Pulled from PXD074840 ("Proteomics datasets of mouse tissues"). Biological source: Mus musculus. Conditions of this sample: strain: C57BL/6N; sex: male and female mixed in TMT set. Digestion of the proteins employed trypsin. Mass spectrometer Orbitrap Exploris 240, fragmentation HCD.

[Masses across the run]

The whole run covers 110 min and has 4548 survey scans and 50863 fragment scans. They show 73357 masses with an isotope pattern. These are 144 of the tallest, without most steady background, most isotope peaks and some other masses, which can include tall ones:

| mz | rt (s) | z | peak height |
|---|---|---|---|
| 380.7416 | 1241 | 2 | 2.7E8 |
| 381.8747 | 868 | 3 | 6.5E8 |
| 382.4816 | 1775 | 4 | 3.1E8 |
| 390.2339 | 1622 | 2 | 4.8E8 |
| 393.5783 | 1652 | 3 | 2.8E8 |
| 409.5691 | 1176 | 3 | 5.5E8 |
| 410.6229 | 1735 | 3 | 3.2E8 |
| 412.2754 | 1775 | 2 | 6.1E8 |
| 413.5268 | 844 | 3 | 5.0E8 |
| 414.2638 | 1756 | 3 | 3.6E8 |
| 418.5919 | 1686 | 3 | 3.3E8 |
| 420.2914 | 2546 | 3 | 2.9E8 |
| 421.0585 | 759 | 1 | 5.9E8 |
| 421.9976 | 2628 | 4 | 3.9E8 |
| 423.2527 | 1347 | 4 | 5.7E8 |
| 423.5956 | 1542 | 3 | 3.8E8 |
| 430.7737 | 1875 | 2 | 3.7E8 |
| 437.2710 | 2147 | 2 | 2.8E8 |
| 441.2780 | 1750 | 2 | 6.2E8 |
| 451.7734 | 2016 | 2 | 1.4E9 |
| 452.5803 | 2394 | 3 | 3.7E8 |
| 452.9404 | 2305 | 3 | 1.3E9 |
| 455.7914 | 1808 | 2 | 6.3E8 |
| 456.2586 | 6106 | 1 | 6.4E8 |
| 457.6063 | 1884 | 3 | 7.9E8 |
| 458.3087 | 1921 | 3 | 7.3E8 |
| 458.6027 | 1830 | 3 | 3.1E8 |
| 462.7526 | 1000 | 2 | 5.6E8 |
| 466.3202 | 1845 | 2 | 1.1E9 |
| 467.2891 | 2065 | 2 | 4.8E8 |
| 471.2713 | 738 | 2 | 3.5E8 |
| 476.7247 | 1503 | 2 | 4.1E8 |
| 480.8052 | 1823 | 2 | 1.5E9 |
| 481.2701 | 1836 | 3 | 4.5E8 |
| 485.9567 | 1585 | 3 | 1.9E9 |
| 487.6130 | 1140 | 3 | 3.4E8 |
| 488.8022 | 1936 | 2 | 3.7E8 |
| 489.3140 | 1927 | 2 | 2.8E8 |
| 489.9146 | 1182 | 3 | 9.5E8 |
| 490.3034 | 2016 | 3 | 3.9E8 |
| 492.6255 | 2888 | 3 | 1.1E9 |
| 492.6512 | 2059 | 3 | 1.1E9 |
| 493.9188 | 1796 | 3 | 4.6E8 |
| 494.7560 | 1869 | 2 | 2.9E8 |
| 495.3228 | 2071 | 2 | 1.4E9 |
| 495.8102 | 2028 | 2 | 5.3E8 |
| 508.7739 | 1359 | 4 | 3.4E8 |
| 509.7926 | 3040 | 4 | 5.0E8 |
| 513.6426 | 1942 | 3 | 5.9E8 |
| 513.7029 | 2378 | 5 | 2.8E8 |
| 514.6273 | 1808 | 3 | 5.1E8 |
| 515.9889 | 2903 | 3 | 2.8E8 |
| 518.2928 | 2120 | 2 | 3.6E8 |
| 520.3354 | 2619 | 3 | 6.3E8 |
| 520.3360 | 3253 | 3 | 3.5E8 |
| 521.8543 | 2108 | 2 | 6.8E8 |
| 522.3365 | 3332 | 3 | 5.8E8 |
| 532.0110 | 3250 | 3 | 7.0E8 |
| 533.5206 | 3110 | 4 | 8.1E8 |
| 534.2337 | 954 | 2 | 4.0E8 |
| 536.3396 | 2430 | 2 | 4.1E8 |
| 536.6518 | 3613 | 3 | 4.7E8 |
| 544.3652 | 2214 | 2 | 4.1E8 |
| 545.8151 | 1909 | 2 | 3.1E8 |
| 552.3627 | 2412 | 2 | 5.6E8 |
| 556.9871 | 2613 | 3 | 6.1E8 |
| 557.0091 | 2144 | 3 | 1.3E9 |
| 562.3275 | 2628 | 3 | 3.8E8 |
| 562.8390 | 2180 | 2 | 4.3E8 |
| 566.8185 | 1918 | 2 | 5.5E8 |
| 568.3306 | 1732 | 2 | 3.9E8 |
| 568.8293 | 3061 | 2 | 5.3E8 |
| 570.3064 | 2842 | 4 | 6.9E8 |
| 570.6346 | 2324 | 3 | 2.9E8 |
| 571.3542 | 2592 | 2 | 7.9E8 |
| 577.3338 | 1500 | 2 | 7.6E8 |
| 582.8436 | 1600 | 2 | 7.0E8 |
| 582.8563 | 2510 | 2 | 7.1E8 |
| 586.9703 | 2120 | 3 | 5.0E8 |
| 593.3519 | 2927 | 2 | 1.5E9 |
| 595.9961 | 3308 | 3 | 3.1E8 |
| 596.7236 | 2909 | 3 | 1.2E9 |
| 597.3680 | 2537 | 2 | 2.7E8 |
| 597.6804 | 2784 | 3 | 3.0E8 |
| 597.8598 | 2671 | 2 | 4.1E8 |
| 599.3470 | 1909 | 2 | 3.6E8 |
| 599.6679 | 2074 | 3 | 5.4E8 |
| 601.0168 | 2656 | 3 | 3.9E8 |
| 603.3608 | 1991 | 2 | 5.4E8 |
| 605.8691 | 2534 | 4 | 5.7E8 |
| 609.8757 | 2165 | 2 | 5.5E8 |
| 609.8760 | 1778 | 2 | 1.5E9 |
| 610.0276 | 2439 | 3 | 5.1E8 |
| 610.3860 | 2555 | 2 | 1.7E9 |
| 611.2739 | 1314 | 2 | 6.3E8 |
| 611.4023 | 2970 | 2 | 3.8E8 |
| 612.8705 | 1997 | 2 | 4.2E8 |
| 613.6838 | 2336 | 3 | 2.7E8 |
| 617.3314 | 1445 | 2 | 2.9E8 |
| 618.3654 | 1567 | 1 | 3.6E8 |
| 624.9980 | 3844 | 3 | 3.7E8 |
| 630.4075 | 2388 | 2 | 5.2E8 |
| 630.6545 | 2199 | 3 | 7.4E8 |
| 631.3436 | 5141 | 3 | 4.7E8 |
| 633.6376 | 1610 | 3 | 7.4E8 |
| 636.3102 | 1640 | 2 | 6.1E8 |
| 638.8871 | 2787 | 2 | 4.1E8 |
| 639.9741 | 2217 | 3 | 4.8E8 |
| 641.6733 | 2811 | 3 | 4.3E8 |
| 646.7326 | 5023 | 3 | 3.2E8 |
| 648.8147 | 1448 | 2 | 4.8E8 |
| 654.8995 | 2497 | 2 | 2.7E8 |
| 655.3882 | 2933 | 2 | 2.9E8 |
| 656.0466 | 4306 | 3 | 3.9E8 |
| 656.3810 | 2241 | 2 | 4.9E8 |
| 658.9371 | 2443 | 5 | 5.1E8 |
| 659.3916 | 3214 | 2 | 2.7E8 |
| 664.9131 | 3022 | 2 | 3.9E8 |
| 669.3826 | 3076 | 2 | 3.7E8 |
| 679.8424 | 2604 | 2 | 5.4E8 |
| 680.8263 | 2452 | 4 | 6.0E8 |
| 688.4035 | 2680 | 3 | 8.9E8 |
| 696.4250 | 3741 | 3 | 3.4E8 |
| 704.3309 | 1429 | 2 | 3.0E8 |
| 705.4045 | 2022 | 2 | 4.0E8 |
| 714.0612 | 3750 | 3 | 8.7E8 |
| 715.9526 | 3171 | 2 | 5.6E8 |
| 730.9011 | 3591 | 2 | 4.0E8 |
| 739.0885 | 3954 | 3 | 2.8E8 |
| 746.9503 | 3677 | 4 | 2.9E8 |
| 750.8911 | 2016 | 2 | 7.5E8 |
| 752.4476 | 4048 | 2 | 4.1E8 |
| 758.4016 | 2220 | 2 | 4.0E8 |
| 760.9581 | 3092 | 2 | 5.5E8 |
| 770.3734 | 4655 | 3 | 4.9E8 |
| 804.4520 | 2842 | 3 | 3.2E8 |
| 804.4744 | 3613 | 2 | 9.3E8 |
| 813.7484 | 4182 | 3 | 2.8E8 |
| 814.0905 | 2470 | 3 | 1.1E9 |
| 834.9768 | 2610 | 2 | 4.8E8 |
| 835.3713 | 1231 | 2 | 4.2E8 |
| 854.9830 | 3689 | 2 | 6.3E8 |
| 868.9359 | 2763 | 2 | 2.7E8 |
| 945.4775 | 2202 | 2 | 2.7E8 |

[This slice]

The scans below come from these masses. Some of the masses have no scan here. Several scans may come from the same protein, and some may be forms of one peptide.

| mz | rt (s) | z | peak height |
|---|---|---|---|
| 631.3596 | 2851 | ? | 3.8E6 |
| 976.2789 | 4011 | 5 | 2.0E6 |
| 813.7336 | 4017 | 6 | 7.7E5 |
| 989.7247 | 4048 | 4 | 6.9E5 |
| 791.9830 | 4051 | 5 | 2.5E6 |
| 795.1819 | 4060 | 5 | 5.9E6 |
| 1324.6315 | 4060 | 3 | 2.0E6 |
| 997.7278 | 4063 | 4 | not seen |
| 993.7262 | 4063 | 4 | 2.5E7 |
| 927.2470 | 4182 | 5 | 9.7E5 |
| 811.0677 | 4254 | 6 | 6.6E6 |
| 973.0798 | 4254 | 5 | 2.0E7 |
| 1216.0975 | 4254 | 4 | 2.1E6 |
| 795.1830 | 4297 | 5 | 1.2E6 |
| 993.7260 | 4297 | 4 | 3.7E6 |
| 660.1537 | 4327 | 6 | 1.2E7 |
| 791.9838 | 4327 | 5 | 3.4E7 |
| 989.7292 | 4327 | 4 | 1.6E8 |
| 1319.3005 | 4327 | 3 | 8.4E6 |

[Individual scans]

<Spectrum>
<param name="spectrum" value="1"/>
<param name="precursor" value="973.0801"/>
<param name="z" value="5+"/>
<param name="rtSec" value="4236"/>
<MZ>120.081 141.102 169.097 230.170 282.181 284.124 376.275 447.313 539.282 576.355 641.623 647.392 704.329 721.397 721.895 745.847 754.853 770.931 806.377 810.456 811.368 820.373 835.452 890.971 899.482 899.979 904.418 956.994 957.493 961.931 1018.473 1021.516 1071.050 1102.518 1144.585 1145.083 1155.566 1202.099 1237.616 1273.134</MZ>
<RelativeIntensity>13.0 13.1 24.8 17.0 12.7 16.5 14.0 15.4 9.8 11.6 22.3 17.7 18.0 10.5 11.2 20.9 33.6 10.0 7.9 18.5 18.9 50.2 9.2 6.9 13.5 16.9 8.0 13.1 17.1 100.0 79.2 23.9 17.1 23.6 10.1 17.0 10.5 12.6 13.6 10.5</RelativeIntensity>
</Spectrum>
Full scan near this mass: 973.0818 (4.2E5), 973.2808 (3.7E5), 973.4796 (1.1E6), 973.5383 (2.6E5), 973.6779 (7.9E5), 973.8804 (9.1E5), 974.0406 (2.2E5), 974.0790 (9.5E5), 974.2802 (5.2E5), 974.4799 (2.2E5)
Interpreted peaks: 120.08: imm(F), 141.10: int. PA-28, 169.10: int. PA, 230.17: whole tag, 282.18: int. LPA, 284.12: int. PAD, 376.28: y1, 447.31: y2, 539.28: int. PAIAAD, 576.36: y3, 641.62: b15^3+, 647.39: y4, 704.33: b10^2+, 721.40: y8^2+, 721.90: y8^2+ iso1, 745.85: b11-18^2+, 754.85: b11^2+, 770.93: y9^2+, 810.46: y5, 811.37: b12-18^2+, 820.37: b12^2+, 835.45: y10^2+, 890.97: y11-17^2+, 899.48: y11^2+, 899.98: y11^2+ iso1, 904.42: b14^2+, 956.99: y12^2+, 957.49: y12^2+ iso1, 961.93: b15^2+, 1018.47: b16^2+, 1021.52: y13^2+, 1071.05: y14^2+, 1102.52: b18^2+, 1144.59: y15^2+, 1145.08: y15^2+ iso1, 1155.57: b8, 1202.10: y16^2+, 1237.62: y17^2+, 1273.13: y18^2+
Possible peptides:
* (tmt)-AHC(cam)LSEVEHDTMPADLPAIAADFVEDQEVC(cam)K(tmt)NYAEAK(tmt) (0.99)

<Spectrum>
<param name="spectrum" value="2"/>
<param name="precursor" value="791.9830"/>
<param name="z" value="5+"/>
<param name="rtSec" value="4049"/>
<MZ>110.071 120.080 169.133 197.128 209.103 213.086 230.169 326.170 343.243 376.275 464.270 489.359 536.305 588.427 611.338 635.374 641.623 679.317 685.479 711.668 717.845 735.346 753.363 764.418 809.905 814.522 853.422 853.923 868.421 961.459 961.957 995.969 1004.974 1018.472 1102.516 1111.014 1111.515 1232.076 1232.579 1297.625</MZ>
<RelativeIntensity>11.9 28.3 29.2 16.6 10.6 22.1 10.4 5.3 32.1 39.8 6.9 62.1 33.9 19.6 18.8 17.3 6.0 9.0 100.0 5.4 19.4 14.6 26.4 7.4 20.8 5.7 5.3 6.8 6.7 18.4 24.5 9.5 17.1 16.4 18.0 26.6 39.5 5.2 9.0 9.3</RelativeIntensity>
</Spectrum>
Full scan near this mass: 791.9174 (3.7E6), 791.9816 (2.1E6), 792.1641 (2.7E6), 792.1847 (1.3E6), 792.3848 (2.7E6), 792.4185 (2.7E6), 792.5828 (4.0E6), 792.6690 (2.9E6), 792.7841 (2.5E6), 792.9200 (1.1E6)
Compared with scan 1, this peptide measures about 905.49 Da lighter. Recurring here: that scan's b15^3+, b16^2+, b18^2+ and y1.
Interpreted peaks: 110.07: imm(H), 120.08: imm(F), 230.17: whole tag, 326.17: int. DLP, 376.28: y1, 536.31: y2, 635.37: y3, 641.62: b15^3+, 679.32: b16^3+, 711.67: b17^3+, 735.35: b18^3+, 764.42: y4, 868.42: y13-17^2+, 1018.47: b16^2+, 1102.52: b18^2+
Possible peptides:
* (tmt)-AHC(cam)LSEVEHDTMPADLPAIAADFVEDQEVC(cam)K(tmt) (0.90)

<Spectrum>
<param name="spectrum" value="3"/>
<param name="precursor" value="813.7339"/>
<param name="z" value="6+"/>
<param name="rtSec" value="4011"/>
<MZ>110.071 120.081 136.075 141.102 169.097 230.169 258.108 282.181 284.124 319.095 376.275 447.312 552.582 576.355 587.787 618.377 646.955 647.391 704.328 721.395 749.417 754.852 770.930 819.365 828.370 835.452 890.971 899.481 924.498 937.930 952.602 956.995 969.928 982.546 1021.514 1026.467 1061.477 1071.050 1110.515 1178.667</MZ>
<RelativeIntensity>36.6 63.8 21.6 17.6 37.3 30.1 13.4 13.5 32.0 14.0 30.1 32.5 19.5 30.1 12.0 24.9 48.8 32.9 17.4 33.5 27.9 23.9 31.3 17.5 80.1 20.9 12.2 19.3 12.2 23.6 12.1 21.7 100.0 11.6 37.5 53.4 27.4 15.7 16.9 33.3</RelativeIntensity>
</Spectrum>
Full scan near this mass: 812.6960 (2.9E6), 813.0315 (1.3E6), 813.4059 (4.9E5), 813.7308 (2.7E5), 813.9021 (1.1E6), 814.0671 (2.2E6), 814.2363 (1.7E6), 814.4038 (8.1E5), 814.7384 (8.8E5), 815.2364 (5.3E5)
Relative to scan 1, this peptide measures about 16.00 Da heavier. Shared peaks include scan 1's y4, y8^2+, y9^2+, y10^2+, y11^2+, y12^2+, y13^2+ and y14^2+. Shifted by that mass, divided by the ion's charge: scan 1's b12^2+ to 828.37, b15^2+ to 969.93, b15^3+ to 646.96, b16^2+ to 1026.47, b18^2+ to 1110.52.
Interpreted peaks: 110.07: imm(H), 120.08: imm(F), 136.08: imm(Y), 141.10: int. PA-28, 169.10: int. PA, 230.17: whole tag, 258.11: int. QE, 282.18: int. LPA, 284.12: int. PAD, 376.28: y1, 447.31: y2, 552.58: b12^3+, 576.36: y3, 646.96: b15^3+, 647.39: y4, 704.33: b10^2+, 721.40: y8^2+, 754.85: b11^2+, 770.93: y9^2+, 819.37: b12-18^2+, 828.37: b12^2+, 835.45: y10^2+, 890.97: y11-17^2+, 899.48: y11^2+, 924.50: y6, 957.00: y12^2+, 969.93: b15^2+, 1021.51: y13^2+, 1026.47: b16^2+, 1071.05: y14^2+, 1110.52: b18^2+
Possible peptides:
* (tmt)-AHC(cam)LSEVEHDTM(ox)PADLPAIAADFVEDQEVC(cam)K(tmt)NYAEAK(tmt) (0.99)

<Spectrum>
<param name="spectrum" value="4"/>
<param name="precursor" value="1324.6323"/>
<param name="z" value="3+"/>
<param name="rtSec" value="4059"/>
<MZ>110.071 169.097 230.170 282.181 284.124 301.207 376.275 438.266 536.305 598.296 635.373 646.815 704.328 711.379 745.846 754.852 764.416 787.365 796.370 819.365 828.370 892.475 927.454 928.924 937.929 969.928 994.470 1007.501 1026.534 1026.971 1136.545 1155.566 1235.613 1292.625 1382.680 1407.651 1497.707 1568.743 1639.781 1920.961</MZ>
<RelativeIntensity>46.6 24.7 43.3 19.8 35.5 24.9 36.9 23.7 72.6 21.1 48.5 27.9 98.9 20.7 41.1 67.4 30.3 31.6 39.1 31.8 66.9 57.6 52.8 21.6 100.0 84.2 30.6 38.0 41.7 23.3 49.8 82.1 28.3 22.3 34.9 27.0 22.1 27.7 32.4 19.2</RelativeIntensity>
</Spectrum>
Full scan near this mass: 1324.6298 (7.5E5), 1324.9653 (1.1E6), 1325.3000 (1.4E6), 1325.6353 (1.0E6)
Against scan 2, the neutral mass is about 16.00 Da heavier. The peaks in common include that scan's y1, y2, y3 and y4.
Interpreted peaks: 110.07: imm(H), 169.10: int. PA, 230.17: whole tag, 282.18: int. LPA, 284.12: int. PAD, 301.21: b1, 376.28: y1, 438.27: b2, 536.31: y2, 598.30: b3, 635.37: y3, 646.82: b9^2+, 704.33: b10^2+, 711.38: b4, 745.85: b11-18^2+, 754.85: b11^2+, 764.42: y4, 819.37: b12-18^2+, 828.37: b12^2+, 892.48: y5, 927.45: b6, 969.93: b15^2+, 1007.50: y6, 1136.55: y7, 1155.57: b8, 1235.61: y8, 1292.63: b9, 1382.68: y9, 1407.65: b10, 1497.71: y10, 1568.74: y11, 1639.78: y12, 1920.96: y15
Possible peptides:
* (tmt)-AHC(cam)LSEVEHDTM(ox)PADLPAIAADFVEDQEVC(cam)K(tmt) (0.99)

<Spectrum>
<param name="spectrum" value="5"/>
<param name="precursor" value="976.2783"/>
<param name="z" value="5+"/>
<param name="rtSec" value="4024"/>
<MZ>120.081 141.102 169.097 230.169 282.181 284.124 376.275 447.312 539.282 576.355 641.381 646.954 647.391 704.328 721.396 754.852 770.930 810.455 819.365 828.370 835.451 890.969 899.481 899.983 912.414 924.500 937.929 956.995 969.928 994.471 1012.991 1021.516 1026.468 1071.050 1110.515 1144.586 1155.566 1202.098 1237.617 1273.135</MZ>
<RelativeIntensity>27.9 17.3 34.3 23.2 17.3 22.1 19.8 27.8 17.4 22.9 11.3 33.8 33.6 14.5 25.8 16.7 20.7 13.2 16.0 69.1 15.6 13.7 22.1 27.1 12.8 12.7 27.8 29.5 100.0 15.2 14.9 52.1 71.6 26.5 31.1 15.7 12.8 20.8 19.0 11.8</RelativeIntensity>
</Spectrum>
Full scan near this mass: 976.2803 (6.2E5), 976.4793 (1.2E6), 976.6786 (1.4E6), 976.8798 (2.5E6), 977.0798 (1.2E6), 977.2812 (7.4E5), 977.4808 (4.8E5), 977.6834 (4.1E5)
The same neutral mass as scan 3, in a different charge state and at about the same time. The peaks in common include that scan's y6, y8^2+, y9^2+, y10^2+, y11^2+, y12^2+, y13^2+ and y14^2+.
Interpreted peaks: 120.08: imm(F), 141.10: int. PA-28, 169.10: int. PA, 230.17: whole tag, 282.18: int. LPA, 284.12: int. PAD, 376.28: y1, 447.31: y2, 539.28: int. PAIAAD, 576.36: y3, 641.38: y7^2+, 646.95: b15^3+, 647.39: y4, 704.33: b10^2+, 721.40: y8^2+, 754.85: b11^2+, 770.93: y9^2+, 810.46: y5, 819.37: b12-18^2+, 828.37: b12^2+, 835.45: y10^2+, 890.97: y11-17^2+, 899.48: y11^2+, 899.98: y11^2+ iso1, 912.41: b14^2+, 924.50: y6, 957.00: y12^2+, 969.93: b15^2+, 1021.52: y13^2+, 1026.47: b16^2+, 1071.05: y14^2+, 1110.52: b18^2+, 1144.59: y15^2+, 1155.57: b8, 1202.10: y16^2+, 1237.62: y17^2+, 1273.14: y18^2+
Possible peptides:
* (tmt)-AHC(cam)LSEVEHDTM(ox)PADLPAIAADFVEDQEVC(cam)K(tmt)NYAEAK(tmt) (0.99)

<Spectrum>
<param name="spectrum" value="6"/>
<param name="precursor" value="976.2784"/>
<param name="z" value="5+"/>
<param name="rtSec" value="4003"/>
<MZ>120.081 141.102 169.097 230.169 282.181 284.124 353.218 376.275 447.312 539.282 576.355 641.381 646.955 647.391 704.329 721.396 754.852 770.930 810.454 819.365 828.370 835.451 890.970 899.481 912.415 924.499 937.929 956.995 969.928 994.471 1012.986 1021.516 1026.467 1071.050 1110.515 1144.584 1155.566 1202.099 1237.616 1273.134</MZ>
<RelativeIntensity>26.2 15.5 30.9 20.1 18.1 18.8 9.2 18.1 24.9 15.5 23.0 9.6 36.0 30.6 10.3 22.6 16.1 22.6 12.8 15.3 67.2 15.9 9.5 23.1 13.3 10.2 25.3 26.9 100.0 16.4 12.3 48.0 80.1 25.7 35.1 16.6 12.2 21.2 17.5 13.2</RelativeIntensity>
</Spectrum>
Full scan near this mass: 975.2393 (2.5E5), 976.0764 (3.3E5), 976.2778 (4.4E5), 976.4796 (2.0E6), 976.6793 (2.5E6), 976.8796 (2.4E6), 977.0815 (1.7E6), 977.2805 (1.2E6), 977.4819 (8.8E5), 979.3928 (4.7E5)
Same precursor as scan 5 and at about the same time. The peaks in common include scan 5's y11^2+, y12^2+, y13^2+, y14^2+, y15^2+, y16^2+, y17^2+ and y18^2+.
Interpreted peaks: 120.08: imm(F), 141.10: int. PA-28, 169.10: int. PA, 230.17: whole tag, 282.18: int. LPA, 284.12: int. PAD, 353.22: int. PAIA, 376.28: y1, 447.31: y2, 539.28: int. PAIAAD, 576.36: y3, 641.38: y7^2+, 646.96: b15^3+, 647.39: y4, 704.33: b10^2+, 721.40: y8^2+, 754.85: b11^2+, 770.93: y9^2+, 810.45: y5, 819.37: b12-18^2+, 828.37: b12^2+, 835.45: y10^2+, 890.97: y11-17^2+, 899.48: y11^2+, 912.42: b14^2+, 924.50: y6, 957.00: y12^2+, 969.93: b15^2+, 1021.52: y13^2+, 1026.47: b16^2+, 1071.05: y14^2+, 1110.52: b18^2+, 1144.58: y15^2+, 1155.57: b8, 1202.10: y16^2+, 1237.62: y17^2+, 1273.13: y18^2+
Possible peptides:
* (tmt)-AHC(cam)LSEVEHDTM(ox)PADLPAIAADFVEDQEVC(cam)K(tmt)NYAEAK(tmt) (0.99)

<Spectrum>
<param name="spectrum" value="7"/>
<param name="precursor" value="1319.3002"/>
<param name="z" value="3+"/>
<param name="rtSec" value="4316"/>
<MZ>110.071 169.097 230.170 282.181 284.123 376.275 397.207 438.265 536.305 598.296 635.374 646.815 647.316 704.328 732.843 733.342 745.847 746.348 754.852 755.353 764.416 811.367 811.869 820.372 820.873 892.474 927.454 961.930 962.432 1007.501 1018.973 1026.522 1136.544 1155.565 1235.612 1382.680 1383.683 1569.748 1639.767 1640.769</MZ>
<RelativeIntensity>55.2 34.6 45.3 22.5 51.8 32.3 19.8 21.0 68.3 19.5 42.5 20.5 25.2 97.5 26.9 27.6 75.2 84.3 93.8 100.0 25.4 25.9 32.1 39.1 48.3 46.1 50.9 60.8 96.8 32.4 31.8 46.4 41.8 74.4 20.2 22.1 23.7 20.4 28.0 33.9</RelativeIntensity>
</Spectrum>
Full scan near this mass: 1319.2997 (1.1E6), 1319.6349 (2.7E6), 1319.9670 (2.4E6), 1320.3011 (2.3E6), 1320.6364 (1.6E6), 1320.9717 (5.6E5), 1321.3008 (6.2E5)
The same neutral mass as scan 2, at another charge, but 4 min later. Shared peaks include that scan's y1, y2, y3 and y4.
Interpreted peaks: 110.07: imm(H), 169.10: int. PA, 230.17: whole tag, 282.18: int. LPA, 284.12: int. PAD, 376.28: y1, 397.21: int. PADL, 438.27: b2, 536.31: y2, 598.30: b3, 635.37: y3, 646.82: b9^2+, 647.32: b9^2+ iso1, 704.33: b10^2+, 745.85: b11-18^2+, 746.35: b11-18^2+ iso1, 754.85: b11^2+, 755.35: b11^2+ iso1, 764.42: y4, 811.37: b12-18^2+, 811.87: b12-18^2+ iso1, 820.37: b12^2+, 820.87: b12^2+ iso1, 892.47: y5, 927.45: b6, 961.93: b15^2+, 962.43: b15^2+ iso1, 1007.50: y6, 1026.52: b7, 1136.54: y7, 1155.57: b8, 1235.61: y8, 1382.68: y9, 1383.68: y9 iso1
Possible peptides:
* (tmt)-AHC(cam)LSEVEHDTMPADLPAIAADFVEDQEVC(cam)K(tmt) (0.99)

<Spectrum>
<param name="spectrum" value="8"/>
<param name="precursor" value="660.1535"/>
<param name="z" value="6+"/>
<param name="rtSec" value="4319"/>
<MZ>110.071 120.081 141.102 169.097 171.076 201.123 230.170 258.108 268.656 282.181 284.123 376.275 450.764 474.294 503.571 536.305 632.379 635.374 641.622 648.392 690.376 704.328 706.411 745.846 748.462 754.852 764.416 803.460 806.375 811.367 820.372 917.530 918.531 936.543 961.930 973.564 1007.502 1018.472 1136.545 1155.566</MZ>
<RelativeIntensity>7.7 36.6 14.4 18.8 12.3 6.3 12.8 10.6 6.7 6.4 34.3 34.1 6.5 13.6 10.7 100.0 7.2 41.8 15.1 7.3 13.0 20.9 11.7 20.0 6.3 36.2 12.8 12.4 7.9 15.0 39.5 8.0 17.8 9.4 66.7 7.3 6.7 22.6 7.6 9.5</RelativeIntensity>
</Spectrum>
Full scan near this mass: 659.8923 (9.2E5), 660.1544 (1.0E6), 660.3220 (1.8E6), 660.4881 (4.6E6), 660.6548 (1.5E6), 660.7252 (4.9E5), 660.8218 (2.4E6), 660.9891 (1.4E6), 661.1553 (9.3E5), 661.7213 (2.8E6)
The same neutral mass as scan 2, in a different charge state, but 4 min later. Shared peaks include that scan's b15^3+, b16^2+, y1, y2, y3 and y4.
Interpreted peaks: 110.07: imm(H), 120.08: imm(F), 141.10: int. PA-28, 169.10: int. PA, 201.12: int. LS, 230.17: whole tag, 258.11: int. QE, 268.66: y2^2+, 282.18: int. LPA, 284.12: int. PAD, 376.28: y1, 503.57: b11^3+, 536.31: y2, 635.37: y3, 641.62: b15^3+, 704.33: b10^2+, 745.85: b11-18^2+, 754.85: b11^2+, 764.42: y4, 811.37: b12-18^2+, 820.37: b12^2+, 961.93: b15^2+, 1007.50: y6, 1018.47: b16^2+, 1136.55: y7, 1155.57: b8
Possible peptides:
* (tmt)-AHC(cam)LSEVEHDTMPADLPAIAADFVEDQEVC(cam)K(tmt) (0.90)
Apparently also in the isolation window: (tmt)-FGANAILGVSLAVC(cam)K(tmt) (3+), giving 690.38: b5, 706.41: y4, 803.46: b6, 973.56: b8

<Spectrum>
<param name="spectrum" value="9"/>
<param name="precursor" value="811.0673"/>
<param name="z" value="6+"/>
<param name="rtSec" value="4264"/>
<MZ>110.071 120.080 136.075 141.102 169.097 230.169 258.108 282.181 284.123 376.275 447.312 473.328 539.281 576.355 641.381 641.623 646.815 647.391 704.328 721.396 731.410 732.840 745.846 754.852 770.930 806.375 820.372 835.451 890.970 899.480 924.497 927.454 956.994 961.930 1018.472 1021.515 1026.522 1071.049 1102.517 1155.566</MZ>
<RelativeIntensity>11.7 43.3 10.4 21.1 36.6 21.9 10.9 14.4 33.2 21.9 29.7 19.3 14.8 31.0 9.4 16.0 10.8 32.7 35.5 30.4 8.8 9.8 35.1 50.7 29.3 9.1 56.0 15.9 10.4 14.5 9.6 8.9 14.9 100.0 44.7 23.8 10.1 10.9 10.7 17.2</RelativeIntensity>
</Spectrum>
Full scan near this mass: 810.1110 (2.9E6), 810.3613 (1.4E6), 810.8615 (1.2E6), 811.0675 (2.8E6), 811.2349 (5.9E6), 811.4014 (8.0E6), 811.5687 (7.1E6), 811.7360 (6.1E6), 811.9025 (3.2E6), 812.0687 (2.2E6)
Same neutral mass as scan 1, in a different charge state and at about the same time. The peaks in common include scan 1's y4, y8^2+, y9^2+, y10^2+, y11^2+, y12^2+, y13^2+ and y14^2+.
Interpreted peaks: 110.07: imm(H), 120.08: imm(F), 136.08: imm(Y), 141.10: int. PA-28, 169.10: int. PA, 230.17: whole tag, 258.11: int. QE, 282.18: int. LPA, 284.12: int. PAD, 376.28: y1, 447.31: y2, 539.28: int. PAIAAD, 576.36: y3, 641.38: y7^2+, 641.62: b15^3+, 646.82: b9^2+, 647.39: y4, 704.33: b10^2+, 721.40: y8^2+, 731.41: int. VC(cam)K(tmt)N, 745.85: b11-18^2+, 754.85: b11^2+, 770.93: y9^2+, 820.37: b12^2+, 835.45: y10^2+, 890.97: y11-17^2+, 899.48: y11^2+, 924.50: y6, 927.45: b6, 956.99: y12^2+, 961.93: b15^2+, 1018.47: b16^2+, 1021.52: y13^2+, 1026.52: b7, 1071.05: y14^2+, 1102.52: b18^2+, 1155.57: b8
Possible peptides:
* (tmt)-AHC(cam)LSEVEHDTMPADLPAIAADFVEDQEVC(cam)K(tmt)NYAEAK(tmt) (0.99)

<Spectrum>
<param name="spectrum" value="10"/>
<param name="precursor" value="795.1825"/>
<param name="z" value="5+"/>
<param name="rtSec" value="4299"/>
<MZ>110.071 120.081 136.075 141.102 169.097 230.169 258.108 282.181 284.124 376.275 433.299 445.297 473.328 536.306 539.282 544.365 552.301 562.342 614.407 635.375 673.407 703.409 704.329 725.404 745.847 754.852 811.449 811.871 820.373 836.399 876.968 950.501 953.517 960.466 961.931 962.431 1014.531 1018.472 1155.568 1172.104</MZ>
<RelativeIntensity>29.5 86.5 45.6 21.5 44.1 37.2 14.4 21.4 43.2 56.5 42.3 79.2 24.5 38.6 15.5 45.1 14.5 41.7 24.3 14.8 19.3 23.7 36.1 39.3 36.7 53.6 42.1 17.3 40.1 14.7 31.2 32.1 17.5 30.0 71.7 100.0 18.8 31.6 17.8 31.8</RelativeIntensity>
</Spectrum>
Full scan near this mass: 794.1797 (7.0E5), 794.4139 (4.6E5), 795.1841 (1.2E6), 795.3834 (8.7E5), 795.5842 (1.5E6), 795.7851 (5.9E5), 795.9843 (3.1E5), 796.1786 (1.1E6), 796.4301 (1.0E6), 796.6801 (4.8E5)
The same neutral mass as scan 4, in a different charge state, but 4 min later. A modification may sit on another residue here, which would move the fragments between the two sites. Recurring here: that scan's b8, b10^2+, b11^2+, y1, y2 and y3.
Interpreted peaks: 110.07: imm(H), 120.08: imm(F), 230.17: whole tag, 258.11: int. AAD, 284.12: int. PAD, 376.28: y1, 536.31: y2, 635.38: y3, 704.33: b10^2+, 745.85: b11-18^2+, 754.85: b11^2+, 820.37: b12^2+, 960.47: y15-17^2+, 961.93: b15^2+, 962.43: b15^2+ iso1, 1018.47: b16^2+, 1155.57: b8
Possible peptides:
* (tmt)-AHC(cam)LSEVEHDTMPADLP(ox)AIAADFVEDQEVC(cam)K(tmt) (0.85)

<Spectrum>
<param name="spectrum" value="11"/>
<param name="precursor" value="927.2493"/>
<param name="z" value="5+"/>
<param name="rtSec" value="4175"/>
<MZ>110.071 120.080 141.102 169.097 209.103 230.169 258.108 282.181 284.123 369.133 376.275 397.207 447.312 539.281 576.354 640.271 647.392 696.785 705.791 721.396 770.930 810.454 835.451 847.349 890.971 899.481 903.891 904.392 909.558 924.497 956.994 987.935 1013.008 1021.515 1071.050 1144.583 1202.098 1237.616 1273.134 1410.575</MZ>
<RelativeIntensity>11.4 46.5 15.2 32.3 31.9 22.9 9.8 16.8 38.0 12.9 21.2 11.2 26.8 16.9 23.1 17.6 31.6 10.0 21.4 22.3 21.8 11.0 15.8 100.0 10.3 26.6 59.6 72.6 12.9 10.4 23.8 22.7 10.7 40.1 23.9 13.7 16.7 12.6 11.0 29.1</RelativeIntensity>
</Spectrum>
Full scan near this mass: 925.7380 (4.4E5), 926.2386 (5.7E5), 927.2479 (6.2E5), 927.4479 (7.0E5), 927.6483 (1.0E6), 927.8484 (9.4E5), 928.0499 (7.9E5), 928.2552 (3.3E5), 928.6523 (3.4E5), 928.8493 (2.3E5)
Against scan 9, this peptide measures about 229.15 Da lighter. The peaks in common include that scan's y6, y8^2+, y9^2+, y10^2+, y11^2+, y12^2+, y13^2+ and y14^2+. Moved by the same mass, divided by the ion's charge: that scan's b11^2+ to 640.27, b12^2+ to 705.79, b15^2+ to 847.35, b16^2+ to 903.89, b18^2+ to 987.94.
Interpreted peaks: 110.07: imm(H), 120.08: imm(F), 141.10: int. PA-28, 169.10: int. PA, 209.10: b2, 230.17: whole tag, 258.11: int. QE, 282.18: int. LPA, 284.12: int. PAD, 369.13: b3, 376.28: y1, 397.21: int. PADL, 447.31: y2, 539.28: int. PAIAAD, 576.35: y3, 640.27: b11^2+, 647.39: y4, 696.79: b12-18^2+, 705.79: b12^2+, 721.40: y8^2+, 770.93: y9^2+, 810.45: y5, 835.45: y10^2+, 847.35: b15^2+, 890.97: y11-17^2+, 899.48: y11^2+, 903.89: b16^2+, 904.39: b16^2+ iso1, 924.50: y6, 956.99: y12^2+, 987.94: b18^2+, 1013.01: y13-17^2+, 1021.52: y13^2+, 1071.05: y14^2+, 1144.58: y15^2+, 1202.10: y16^2+, 1237.62: y17^2+, 1273.13: y18^2+, 1410.58: b12
Possible peptides:
* AHC(cam)LSEVEHDTMPADLPAIAADFVEDQEVC(cam)K(tmt)NYAEAK(tmt) (0.99)

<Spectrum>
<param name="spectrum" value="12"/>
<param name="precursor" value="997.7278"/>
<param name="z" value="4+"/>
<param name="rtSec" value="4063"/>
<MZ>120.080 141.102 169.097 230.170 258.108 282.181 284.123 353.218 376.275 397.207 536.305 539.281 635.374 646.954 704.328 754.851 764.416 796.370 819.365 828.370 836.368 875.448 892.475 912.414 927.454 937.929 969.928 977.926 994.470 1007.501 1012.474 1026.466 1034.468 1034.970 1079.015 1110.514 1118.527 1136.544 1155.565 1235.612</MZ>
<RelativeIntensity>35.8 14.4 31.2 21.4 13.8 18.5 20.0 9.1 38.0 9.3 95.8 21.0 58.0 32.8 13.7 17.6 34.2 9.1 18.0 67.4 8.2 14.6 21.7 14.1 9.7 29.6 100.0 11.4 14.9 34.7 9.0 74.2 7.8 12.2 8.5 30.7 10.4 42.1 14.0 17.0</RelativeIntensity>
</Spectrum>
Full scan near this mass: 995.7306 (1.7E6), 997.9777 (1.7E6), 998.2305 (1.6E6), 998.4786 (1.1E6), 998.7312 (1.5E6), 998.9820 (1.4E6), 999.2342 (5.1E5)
Compared with scan 7, this peptide measures about 32.00 Da heavier. The peaks in common include scan 7's y1, y2, y3, y4, y5, y6, y7 and y8. Moved by the same mass, divided by the ion's charge: that scan's b12^2+ to 836.37, b15^2+ to 977.93.
Interpreted peaks: 120.08: imm(F), 141.10: int. PA-28, 169.10: int. PA, 230.17: whole tag, 258.11: int. QE, 282.18: int. LPA, 284.12: int. PAD, 353.22: int. PAIA, 376.28: y1, 397.21: int. PADL, 536.31: y2, 539.28: int. PAIAAD, 635.37: y3, 704.33: b10^2+, 754.85: b11^2+, 764.42: y4, 836.37: b12^2+, 875.45: y5-17, 892.48: y5, 927.45: b6, 977.93: b15^2+, 994.47: b25^3+, 1007.50: y6, 1034.47: b16^2+, 1034.97: b16^2+ iso1, 1136.54: y7, 1155.57: b8, 1235.61: y8
Possible peptides:
* (tmt)-AHC(cam)LSEVEHDTM(diox)PADLPAIAADFVEDQEVC(cam)K(tmt) (0.90)

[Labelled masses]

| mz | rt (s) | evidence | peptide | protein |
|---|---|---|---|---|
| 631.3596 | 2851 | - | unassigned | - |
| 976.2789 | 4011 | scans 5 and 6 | (tmt)-AHC(cam)LSEVEHDTM(ox)PADLPAIAADFVEDQEVC(cam)K(tmt)NYAEAK(tmt) | Alb |
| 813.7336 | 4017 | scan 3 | (tmt)-AHC(cam)LSEVEHDTM(ox)PADLPAIAADFVEDQEVC(cam)K(tmt)NYAEAK(tmt) | Alb |
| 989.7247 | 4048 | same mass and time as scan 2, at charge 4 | (tmt)-AHC(cam)LSEVEHDTMPADLPAIAADFVEDQEVC(cam)K(tmt) | Alb |
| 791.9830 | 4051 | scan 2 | (tmt)-AHC(cam)LSEVEHDTMPADLPAIAADFVEDQEVC(cam)K(tmt) | Alb |
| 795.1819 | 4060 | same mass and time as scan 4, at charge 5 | (tmt)-AHC(cam)LSEVEHDTM(ox)PADLPAIAADFVEDQEVC(cam)K(tmt) | Alb |
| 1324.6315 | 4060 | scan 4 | (tmt)-AHC(cam)LSEVEHDTM(ox)PADLPAIAADFVEDQEVC(cam)K(tmt) | Alb |
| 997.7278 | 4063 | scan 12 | (tmt)-AHC(cam)LSEVEHDTM(diox)PADLPAIAADFVEDQEVC(cam)K(tmt) | Alb |
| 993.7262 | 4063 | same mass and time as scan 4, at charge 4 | (tmt)-AHC(cam)LSEVEHDTM(ox)PADLPAIAADFVEDQEVC(cam)K(tmt) | Alb |
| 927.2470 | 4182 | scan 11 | AHC(cam)LSEVEHDTMPADLPAIAADFVEDQEVC(cam)K(tmt)NYAEAK(tmt) | Alb |
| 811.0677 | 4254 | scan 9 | (tmt)-AHC(cam)LSEVEHDTMPADLPAIAADFVEDQEVC(cam)K(tmt)NYAEAK(tmt) | Alb |
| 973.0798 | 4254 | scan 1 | (tmt)-AHC(cam)LSEVEHDTMPADLPAIAADFVEDQEVC(cam)K(tmt)NYAEAK(tmt) | Alb |
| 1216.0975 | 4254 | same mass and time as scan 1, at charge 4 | (tmt)-AHC(cam)LSEVEHDTMPADLPAIAADFVEDQEVC(cam)K(tmt)NYAEAK(tmt) | Alb |
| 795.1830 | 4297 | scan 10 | (tmt)-AHC(cam)LSEVEHDTMPADLP(ox)AIAADFVEDQEVC(cam)K(tmt) | Alb |
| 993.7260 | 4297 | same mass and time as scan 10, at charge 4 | (tmt)-AHC(cam)LSEVEHDTMPADLP(ox)AIAADFVEDQEVC(cam)K(tmt) | Alb |
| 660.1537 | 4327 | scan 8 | (tmt)-AHC(cam)LSEVEHDTMPADLPAIAADFVEDQEVC(cam)K(tmt) | Alb |
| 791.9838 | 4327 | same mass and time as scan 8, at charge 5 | (tmt)-AHC(cam)LSEVEHDTMPADLPAIAADFVEDQEVC(cam)K(tmt) | Alb |
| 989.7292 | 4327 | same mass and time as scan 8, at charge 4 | (tmt)-AHC(cam)LSEVEHDTMPADLPAIAADFVEDQEVC(cam)K(tmt) | Alb |
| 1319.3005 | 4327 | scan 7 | (tmt)-AHC(cam)LSEVEHDTMPADLPAIAADFVEDQEVC(cam)K(tmt) | Alb |

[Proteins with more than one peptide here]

- Scans 1, 2, 3, 4, 5, 6, 7, 8, 9, 10, 11 and 12: 2 peptides of Albumin (Alb, P07724). These scans cover residues 311-347 of its 608 residues.